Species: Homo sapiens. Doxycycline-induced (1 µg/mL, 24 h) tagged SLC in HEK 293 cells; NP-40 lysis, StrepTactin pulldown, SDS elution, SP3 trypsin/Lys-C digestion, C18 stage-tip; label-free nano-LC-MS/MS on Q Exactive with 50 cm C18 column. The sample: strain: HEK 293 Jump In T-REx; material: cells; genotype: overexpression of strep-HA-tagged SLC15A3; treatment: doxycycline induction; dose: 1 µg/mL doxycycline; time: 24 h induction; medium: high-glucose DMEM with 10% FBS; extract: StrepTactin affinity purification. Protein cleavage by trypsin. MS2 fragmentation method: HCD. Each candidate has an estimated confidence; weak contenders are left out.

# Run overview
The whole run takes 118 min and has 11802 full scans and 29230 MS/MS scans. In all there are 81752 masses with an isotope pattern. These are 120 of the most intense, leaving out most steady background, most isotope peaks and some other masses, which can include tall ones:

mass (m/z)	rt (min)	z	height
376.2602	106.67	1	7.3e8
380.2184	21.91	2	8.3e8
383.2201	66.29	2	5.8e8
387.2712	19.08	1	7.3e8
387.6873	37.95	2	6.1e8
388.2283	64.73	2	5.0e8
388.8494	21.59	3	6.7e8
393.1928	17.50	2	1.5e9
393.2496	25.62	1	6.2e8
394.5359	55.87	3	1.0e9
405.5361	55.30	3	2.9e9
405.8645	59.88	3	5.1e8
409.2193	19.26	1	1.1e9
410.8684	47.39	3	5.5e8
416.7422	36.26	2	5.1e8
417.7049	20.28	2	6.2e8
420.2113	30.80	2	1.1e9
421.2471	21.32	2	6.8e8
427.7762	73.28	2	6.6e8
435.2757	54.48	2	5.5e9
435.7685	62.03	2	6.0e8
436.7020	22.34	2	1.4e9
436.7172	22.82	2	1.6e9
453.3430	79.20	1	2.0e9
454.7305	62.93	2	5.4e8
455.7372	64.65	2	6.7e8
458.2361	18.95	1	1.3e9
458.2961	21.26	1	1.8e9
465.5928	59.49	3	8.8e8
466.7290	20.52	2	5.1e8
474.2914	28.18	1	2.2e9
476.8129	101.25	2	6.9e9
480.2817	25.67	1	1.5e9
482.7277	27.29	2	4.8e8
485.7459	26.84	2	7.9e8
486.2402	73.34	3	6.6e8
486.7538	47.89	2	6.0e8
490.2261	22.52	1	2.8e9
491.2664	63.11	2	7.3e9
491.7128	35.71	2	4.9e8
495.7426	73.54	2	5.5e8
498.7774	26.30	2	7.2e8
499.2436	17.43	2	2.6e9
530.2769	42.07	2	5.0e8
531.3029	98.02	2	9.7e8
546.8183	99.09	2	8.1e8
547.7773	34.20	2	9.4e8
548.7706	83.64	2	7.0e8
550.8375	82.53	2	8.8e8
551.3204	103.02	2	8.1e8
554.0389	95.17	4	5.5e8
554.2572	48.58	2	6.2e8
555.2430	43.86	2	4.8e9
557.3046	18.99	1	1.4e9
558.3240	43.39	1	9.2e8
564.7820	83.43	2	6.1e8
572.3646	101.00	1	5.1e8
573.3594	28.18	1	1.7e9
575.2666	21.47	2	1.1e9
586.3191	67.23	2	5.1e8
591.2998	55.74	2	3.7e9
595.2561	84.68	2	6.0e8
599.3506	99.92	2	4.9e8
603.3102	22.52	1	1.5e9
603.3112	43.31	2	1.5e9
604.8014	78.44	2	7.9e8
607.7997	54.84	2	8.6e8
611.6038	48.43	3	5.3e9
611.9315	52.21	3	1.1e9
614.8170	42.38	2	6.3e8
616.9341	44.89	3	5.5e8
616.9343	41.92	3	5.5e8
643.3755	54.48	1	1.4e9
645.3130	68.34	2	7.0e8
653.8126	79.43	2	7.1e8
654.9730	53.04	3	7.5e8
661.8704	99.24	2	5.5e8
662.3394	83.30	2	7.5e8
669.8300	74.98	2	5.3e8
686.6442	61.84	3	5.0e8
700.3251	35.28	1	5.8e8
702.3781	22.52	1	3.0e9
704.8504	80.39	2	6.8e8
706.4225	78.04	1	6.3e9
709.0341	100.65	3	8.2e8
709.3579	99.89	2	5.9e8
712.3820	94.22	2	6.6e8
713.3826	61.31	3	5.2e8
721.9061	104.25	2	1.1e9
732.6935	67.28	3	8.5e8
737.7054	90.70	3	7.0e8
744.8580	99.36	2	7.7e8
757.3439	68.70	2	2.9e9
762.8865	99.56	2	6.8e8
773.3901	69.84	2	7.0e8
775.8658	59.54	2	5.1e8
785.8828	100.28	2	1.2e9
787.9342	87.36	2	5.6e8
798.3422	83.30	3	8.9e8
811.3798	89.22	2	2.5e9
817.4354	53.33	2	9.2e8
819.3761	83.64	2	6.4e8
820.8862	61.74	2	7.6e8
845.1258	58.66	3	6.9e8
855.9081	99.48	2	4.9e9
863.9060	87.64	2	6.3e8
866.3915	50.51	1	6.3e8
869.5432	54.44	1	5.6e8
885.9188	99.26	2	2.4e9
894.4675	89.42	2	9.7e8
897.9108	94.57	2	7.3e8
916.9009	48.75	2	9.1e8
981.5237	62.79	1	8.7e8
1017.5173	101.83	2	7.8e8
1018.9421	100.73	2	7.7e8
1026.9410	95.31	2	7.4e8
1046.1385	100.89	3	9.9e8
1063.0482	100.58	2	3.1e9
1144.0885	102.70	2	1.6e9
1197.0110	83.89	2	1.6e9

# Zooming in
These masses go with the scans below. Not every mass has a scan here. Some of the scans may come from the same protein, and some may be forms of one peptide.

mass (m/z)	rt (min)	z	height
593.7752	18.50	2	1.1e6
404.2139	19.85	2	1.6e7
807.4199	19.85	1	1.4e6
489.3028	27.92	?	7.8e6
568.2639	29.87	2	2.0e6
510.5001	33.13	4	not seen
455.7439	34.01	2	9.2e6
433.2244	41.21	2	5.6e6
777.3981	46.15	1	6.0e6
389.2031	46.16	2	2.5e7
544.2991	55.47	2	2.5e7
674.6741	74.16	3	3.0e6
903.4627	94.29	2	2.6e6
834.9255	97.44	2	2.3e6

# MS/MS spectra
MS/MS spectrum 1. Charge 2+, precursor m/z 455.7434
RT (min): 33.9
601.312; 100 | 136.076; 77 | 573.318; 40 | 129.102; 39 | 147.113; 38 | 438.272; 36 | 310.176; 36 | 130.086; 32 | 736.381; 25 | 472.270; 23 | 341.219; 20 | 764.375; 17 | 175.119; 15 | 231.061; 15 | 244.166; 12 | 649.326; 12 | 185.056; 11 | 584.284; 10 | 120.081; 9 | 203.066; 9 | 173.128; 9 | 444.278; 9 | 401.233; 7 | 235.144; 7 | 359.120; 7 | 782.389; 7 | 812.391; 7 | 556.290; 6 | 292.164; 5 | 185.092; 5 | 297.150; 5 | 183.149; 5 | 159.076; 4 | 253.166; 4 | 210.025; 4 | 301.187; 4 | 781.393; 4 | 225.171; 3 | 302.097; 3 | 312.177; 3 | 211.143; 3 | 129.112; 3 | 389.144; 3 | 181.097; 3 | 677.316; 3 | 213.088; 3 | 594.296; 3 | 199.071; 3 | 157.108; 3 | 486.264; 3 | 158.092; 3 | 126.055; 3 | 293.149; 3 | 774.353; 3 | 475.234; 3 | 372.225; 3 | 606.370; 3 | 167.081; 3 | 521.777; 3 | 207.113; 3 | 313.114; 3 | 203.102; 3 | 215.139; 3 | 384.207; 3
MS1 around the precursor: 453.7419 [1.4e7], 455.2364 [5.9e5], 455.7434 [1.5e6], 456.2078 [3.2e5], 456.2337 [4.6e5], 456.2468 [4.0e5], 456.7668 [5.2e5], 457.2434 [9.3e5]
Proposed peptide: RLMAEYK, 0.95
Protein: Ubiquitin-conjugating enzyme E2 G2 (UBE2G2, P60604)
What each peak is: 601.312 [b5]; 136.076 [imm Y]; 573.318 [a5]; 129.102 [y1-18]; 147.113 [y1]; 310.176 [y2]; 130.086 [y1-17]; 736.381 [a6]; 472.270 [b4]; 764.375 [b6]; 584.284 [b5-17]; 444.278 [a4]; 401.233 [b3]; 292.164 [y2-18]; 253.166 [b2-17]; 129.112 [a1]; 293.149 [y2-17]; 384.207 [b3-17]
Another precursor seems to contribute: VYYNAGPK, charge 2, m/z 456.23; its peaks: 244.166 [y2]; 301.187 [y3]; 372.225 [y4]; 486.264 [y5]; 649.326 [y6]; 812.391 [y7]

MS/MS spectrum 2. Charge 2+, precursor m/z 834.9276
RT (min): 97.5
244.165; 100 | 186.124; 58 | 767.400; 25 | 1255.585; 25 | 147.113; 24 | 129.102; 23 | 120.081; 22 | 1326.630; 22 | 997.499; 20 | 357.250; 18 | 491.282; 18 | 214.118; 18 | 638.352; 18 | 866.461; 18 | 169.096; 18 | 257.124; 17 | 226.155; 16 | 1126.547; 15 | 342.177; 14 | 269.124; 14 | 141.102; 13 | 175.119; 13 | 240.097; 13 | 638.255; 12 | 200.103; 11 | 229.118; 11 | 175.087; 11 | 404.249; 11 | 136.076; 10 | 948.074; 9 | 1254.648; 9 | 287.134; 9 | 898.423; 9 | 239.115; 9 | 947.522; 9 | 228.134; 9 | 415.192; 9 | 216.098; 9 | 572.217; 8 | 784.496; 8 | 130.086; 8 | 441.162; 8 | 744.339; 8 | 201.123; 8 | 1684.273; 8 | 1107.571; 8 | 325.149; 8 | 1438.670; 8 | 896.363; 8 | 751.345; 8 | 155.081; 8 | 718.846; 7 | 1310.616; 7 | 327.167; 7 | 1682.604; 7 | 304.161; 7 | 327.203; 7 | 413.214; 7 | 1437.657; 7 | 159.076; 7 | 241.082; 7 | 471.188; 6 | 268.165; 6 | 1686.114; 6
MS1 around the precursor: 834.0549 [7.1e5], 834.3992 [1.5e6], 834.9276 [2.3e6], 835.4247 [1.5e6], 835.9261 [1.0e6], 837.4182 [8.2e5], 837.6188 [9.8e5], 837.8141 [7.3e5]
Proposed peptide: ASQQFC(cam)YTNVLIPK, 0.99
Protein: Nuclear envelope integral membrane protein 1 (NEMP1, O14524)
What each peak is: 244.165 [y2]; 147.113 [y1]; 129.102 [y1-18]; 120.081 [imm F]; 357.250 [y3]; 226.155 [y2-18]; 269.124 [b3-18]; 136.076 [imm Y]; 1254.648 [y10]; 287.134 [b3]; 415.192 [b4]; 572.217 [internal FC(cam)YT]; 784.496 [y7]; 130.086 [y1-17]; 1107.571 [y9]; 327.203 [internal NVL]; 159.076 [b2]
Another precursor seems to contribute: NVQAEEMVEFSSGLK, charge 2, m/z 834.40; its peaks: 214.118 [b2]; 342.177 [b3]; 404.249 [y4]; 413.214 [b4]; 491.282 [y5]; 638.352 [y6]; 866.461 [y8]; 997.499 [y9]; 1126.547 [y10]; 1255.585 [y11]; 1326.630 [y12]

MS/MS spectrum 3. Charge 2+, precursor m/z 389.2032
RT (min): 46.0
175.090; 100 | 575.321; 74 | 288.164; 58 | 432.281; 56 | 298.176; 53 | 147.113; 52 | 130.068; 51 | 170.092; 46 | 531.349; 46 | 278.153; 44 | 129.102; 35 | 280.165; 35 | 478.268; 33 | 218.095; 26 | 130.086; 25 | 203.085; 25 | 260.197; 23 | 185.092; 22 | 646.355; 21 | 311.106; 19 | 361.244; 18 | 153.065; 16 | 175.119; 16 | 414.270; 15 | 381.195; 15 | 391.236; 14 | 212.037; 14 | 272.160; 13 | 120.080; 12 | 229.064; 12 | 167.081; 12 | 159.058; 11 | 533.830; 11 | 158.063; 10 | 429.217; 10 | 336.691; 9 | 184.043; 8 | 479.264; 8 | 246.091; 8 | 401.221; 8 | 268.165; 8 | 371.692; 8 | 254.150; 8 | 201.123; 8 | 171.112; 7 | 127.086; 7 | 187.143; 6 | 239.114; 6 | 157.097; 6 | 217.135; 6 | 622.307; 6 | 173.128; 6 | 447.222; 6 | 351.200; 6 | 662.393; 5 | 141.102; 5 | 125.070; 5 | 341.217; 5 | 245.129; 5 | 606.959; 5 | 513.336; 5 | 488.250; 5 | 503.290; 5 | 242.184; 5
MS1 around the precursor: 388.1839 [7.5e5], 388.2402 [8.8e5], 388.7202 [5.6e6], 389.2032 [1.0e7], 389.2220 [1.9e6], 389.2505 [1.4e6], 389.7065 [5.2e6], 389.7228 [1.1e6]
Proposed peptide: MAPSIMK, 0.99
Protein: Syntenin-1 (SDCBP, O00560)
What each peak is: 175.090 [a2]; 575.321 [y5]; 288.164 [y5^2]; 298.176 [internal PSI]; 147.113 [y1]; 278.153 [y2]; 129.102 [y1-18]; 280.165 [internal PSI-18]; 478.268 [y4]; 130.086 [y1-17]; 203.085 [b2]; 646.355 [y6]; 391.236 [y3]; 429.217 [internal PSIM]
Another precursor seems to contribute: NMVATLK, charge 2, m/z 388.72; its peaks: 246.091 [b2]; 260.197 [y2]; 361.244 [y3]; 432.281 [y4]; 531.349 [y5]; 662.393 [y6]

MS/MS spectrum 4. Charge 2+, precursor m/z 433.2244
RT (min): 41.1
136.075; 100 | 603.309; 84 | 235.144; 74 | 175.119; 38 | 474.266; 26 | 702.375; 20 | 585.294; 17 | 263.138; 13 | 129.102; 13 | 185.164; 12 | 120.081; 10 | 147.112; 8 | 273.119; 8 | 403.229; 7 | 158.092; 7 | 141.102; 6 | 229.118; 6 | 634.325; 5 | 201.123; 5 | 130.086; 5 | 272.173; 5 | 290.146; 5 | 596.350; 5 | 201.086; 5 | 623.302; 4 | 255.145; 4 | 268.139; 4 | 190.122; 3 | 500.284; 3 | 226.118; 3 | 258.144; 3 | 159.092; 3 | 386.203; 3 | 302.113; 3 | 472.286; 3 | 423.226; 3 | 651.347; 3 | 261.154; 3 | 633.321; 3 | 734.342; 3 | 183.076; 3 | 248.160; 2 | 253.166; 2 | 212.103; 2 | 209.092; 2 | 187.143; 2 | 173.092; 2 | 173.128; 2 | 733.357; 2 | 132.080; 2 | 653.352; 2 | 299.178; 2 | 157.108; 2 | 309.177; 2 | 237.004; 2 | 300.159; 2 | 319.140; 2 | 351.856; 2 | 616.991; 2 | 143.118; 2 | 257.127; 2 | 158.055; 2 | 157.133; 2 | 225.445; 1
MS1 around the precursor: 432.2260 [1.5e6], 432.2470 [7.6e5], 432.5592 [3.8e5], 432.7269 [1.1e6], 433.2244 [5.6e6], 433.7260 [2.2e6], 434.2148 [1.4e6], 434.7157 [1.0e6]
Proposed peptide: YVEAQQK, 0.99
Protein: Breast cancer type 2 susceptibility protein (BRCA2, P51587)
What each peak is: 136.075 [imm Y]; 603.309 [y5]; 235.144 [a2]; 474.266 [y4]; 702.375 [y6]; 585.294 [y5-18]; 263.138 [b2]; 129.102 [y1-18]; 147.112 [y1]; 403.229 [y3]; 229.118 [internal VE]; 201.123 [internal VE-28]; 130.086 [y1-17]; 201.086 [internal EA]; 258.144 [y2-17]; 386.203 [y3-17]; 183.076 [internal EA-18]; 173.092 [internal EA-28]

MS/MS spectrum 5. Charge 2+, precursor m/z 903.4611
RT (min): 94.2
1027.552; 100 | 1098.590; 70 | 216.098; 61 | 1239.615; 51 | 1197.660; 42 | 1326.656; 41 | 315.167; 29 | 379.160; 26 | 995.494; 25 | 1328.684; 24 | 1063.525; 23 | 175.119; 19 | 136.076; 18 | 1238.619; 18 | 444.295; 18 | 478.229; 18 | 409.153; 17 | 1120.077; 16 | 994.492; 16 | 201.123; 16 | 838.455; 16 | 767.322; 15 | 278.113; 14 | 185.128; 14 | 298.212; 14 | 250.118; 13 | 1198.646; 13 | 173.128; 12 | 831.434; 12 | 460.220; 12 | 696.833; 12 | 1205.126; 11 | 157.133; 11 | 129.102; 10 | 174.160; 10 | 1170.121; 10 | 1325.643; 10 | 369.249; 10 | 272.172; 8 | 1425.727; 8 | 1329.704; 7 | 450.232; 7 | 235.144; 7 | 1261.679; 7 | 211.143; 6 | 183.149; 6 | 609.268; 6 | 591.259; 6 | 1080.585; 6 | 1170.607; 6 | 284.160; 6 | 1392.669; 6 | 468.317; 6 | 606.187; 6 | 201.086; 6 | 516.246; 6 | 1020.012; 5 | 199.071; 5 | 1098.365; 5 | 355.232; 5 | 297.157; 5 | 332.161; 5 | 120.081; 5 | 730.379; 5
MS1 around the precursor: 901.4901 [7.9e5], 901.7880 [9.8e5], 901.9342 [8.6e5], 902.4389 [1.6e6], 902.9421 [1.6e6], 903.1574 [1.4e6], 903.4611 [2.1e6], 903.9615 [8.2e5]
Proposed peptide: SINYMVAPVTGNDVGIR, 0.99
Protein: Syntenin-1 (SDCBP, O00560)
What each peak is: 1027.552 [y10]; 1098.590 [y11]; 1197.660 [y12]; 315.167 [b3]; 1328.684 [y13]; 175.119 [y1]; 136.076 [imm Y]; 444.295 [y4]; 478.229 [b4]; 409.153 [internal NYM]; 201.123 [b2]; 278.113 [internal NY]; 250.118 [internal NY-28]; 173.128 [a2]; 831.434 [y8]; 460.220 [b4-18]; 450.232 [a4]; 609.268 [b5]; 591.259 [b5-18]; 1080.585 [y11-18]; 297.157 [b3-18]; 730.379 [y7]

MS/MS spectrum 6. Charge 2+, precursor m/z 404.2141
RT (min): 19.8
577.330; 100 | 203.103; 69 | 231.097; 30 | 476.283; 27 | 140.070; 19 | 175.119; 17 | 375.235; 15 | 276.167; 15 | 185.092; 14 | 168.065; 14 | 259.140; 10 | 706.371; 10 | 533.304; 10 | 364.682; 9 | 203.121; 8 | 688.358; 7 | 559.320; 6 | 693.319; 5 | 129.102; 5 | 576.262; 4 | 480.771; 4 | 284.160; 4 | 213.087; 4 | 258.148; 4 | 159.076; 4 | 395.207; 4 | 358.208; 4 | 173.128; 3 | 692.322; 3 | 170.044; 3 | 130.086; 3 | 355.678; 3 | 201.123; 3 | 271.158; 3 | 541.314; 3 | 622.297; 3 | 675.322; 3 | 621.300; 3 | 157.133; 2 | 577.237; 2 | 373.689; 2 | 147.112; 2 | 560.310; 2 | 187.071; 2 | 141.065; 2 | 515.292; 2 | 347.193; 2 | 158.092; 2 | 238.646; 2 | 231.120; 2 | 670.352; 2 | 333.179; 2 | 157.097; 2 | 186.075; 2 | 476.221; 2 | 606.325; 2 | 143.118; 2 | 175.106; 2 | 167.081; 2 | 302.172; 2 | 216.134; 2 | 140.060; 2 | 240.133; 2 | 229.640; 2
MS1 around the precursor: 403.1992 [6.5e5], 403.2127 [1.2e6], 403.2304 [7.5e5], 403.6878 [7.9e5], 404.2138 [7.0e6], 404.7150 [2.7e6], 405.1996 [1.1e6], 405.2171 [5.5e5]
Proposed peptide: TETTVTR, 0.99
Protein: HCLS1-associated protein X-1 (HAX1, O00165)
What each peak is: 577.330 [y5]; 203.103 [a2]; 231.097 [b2]; 476.283 [y4]; 175.119 [y1]; 375.235 [y3]; 276.167 [y2]; 259.140 [y2-17]; 706.371 [y6]; 688.358 [y6-18]; 559.320 [y5-18]; 284.160 [internal TTV-18]; 213.087 [b2-18]; 395.207 [precursor-18^2]; 358.208 [y3-17]; 173.128 [internal TV-28]; 201.123 [internal TV]; 158.092 [y1-17]; 238.646 [y4^2]; 302.172 [internal TTV]; 229.640 [y4-18^2]

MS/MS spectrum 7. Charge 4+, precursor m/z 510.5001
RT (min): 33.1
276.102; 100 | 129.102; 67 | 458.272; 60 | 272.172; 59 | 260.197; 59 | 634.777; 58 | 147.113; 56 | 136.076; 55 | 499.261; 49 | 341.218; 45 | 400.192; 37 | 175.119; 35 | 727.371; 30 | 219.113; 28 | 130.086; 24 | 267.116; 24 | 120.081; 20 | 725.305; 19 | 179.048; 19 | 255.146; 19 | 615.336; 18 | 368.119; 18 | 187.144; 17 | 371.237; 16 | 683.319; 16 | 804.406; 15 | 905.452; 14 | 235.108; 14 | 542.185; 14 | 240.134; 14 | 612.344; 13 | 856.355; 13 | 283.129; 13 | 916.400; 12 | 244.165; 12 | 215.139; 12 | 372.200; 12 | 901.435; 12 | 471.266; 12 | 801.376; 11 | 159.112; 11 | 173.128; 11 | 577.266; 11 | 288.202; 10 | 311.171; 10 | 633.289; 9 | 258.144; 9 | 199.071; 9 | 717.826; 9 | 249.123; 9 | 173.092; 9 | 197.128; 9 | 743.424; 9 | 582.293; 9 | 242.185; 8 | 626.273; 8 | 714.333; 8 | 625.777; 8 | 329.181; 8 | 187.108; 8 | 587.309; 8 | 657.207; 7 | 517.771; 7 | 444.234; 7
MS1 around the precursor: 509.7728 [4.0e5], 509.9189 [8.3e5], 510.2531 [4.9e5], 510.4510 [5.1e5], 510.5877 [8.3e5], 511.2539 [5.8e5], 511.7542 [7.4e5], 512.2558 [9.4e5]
Proposed peptide: KEIQNGNLHESDSESVPR, 0.99
Protein: Kinectin (KTN1, Q86UP2)
What each peak is: 458.272 [y4]; 272.172 [y2]; 175.119 [y1]; 255.146 [y2-17]; 371.237 [y3]; 683.319 [b12^2]; 240.134 [b2-18]; 258.144 [b2]; 717.826 [b13-18^2]; 582.293 [b10^2]; 587.309 [y5]; 517.771 [b9^2]
Another precursor seems to contribute: RGGEVLDSSHDDIK, charge 3, m/z 509.92; its peaks: 147.113 [y1]; 260.197 [y2]; 400.192 [b4]; 499.261 [b5]; 612.344 [b6]; 727.371 [b7]; 801.376 [y7]; 901.435 [b9]; 916.400 [y8]

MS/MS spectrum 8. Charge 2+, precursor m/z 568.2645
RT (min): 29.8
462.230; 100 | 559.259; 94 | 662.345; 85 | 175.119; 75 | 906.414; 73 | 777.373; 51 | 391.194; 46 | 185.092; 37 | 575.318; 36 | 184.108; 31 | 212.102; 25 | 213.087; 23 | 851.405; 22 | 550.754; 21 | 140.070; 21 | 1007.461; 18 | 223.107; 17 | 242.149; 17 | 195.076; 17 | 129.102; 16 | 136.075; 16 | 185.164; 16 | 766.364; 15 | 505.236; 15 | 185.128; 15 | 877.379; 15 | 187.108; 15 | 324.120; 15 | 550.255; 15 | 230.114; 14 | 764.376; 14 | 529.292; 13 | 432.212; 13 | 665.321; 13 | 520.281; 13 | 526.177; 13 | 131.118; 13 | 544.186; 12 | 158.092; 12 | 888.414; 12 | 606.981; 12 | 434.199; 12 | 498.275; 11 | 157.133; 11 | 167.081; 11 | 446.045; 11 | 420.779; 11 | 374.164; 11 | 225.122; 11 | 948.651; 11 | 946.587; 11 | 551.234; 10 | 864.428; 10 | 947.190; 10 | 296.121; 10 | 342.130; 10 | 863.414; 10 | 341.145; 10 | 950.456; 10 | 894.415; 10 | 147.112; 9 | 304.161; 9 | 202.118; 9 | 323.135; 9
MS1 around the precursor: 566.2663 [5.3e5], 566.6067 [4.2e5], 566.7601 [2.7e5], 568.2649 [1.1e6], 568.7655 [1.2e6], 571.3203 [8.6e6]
Proposed peptide: QTEDSLASER, 0.99
Protein: Kinectin (KTN1, Q86UP2)
What each peak is: 462.230 [y4]; 559.259 [precursor-18^2]; 662.345 [y6]; 175.119 [y1]; 906.414 [y8]; 777.373 [y7]; 391.194 [y3]; 575.318 [y5]; 212.102 [b2-18]; 213.087 [b2-17]; 1007.461 [y9]; 185.128 [internal LA]; 230.114 [b2]; 544.186 [b5-17]; 158.092 [y1-17]; 888.414 [y8-18]; 157.133 [internal LA-28]; 374.164 [y3-17]; 342.130 [b3-17]; 341.145 [b3-18]; 304.161 [y2]; 202.118 [a2]

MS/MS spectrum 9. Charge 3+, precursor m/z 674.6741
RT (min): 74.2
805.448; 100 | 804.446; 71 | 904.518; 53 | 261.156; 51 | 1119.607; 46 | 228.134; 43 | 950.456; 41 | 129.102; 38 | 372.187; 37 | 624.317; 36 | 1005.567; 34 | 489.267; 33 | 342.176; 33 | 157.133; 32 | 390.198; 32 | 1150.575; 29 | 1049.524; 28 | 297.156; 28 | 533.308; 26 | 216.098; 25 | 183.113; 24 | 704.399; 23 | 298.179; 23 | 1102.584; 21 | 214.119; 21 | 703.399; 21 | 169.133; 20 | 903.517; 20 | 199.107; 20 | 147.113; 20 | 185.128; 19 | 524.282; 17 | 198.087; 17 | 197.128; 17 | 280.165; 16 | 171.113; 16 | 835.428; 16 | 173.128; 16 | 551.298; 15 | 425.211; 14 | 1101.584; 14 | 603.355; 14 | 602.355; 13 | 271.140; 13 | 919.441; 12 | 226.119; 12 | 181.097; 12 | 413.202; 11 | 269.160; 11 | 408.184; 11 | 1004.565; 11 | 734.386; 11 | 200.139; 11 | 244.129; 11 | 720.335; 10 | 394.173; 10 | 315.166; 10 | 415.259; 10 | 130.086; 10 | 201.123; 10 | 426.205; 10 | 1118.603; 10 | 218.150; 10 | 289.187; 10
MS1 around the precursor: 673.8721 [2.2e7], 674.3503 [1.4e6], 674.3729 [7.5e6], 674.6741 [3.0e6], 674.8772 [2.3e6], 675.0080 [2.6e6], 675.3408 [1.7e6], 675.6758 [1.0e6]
Proposed peptide: ALADLVHSHIQSNELC(cam)SK, 0.60; or NTPSFLIAC(cam)NKQDIAMAK, 0.10; or something else, 0.30
The fragments do not clearly separate these candidates.
Protein: Ferrochelatase, mitochondrial (FECH, P22830), if the peptide is right
What each peak is for the leading candidate: 129.102 [y1-18]; 157.133 [a2]; 147.113 [y1]; 185.128 [b2]; 919.441 [y16^2]; 720.335 [y12^2]; 394.173 [y3]; 130.086 [y1-17]
Another precursor seems to contribute: AGVNTVTTLVENK, charge 2, m/z 673.37; its peaks: 228.134 [b3]; 261.156 [y2]; 342.176 [b4]; 390.198 [y3]; 489.267 [y4]; 703.399 [y6]; 804.446 [y7]; 1118.603 [y10]

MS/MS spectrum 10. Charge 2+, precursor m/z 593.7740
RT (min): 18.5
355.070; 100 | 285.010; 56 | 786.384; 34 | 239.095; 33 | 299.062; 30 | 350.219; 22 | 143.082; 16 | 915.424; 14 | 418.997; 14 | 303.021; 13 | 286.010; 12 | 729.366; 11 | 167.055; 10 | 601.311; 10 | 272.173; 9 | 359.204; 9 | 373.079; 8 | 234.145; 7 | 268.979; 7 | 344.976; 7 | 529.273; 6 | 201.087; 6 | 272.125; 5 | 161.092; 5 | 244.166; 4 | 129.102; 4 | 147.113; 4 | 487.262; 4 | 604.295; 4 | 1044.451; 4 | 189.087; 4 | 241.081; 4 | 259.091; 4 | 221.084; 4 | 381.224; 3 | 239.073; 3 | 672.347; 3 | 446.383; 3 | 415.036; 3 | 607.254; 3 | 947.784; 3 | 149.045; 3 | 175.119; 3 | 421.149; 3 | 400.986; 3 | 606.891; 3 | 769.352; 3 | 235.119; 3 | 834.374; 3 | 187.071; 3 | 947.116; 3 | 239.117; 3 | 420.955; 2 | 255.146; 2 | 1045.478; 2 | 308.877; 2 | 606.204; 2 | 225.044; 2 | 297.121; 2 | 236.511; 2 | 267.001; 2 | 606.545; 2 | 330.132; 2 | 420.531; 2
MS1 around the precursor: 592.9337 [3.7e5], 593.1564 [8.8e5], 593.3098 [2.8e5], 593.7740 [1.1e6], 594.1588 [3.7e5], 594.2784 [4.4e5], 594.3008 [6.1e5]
Proposed peptide: AAEEGGANQSPR, 0.99
Protein: Carbohydrate sulfotransferase 7 (CHST7, Q9NS84)
What each peak is: 786.384 [y8]; 143.082 [b2]; 915.424 [y9]; 729.366 [y7]; 601.311 [y5]; 272.173 [y2]; 359.204 [y3]; 272.125 [b3]; 487.262 [y4]; 672.347 [y6]; 175.119 [y1]; 769.352 [y8-17]; 255.146 [y2-17]; 330.132 [internal AEE]

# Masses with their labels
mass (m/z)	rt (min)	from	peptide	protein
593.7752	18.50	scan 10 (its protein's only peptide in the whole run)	AAEEGGANQSPR	CHST7 (rests on one peptide)
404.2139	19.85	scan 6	TETTVTR	HAX1
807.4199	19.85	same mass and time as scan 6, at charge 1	TETTVTR	HAX1
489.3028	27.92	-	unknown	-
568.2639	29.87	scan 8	QTEDSLASER	KTN1
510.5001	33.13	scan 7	KEIQNGNLHESDSESVPR	KTN1
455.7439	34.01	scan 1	RLMAEYK	UBE2G2
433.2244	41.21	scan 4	YVEAQQK	BRCA2
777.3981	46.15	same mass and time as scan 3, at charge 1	MAPSIMK	SDCBP
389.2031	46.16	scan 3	MAPSIMK	SDCBP
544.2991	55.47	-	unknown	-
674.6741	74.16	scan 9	ALADLVHSHIQSNELC(cam)SK (uncertain)	FECH, if the peptide is right
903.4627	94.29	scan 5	SINYMVAPVTGNDVGIR	SDCBP
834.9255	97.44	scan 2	ASQQFC(cam)YTNVLIPK	NEMP1

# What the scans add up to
- Scans 3 and 5: 2 peptides of Syntenin-1 (SDCBP, O00560). These scans cover residues 88-104 and 282-288 of its 298 residues.
- Scans 7 and 8: 2 peptides of Kinectin (KTN1, Q86UP2). These scans cover residues 65-82 and 618-627 of its 1357 residues.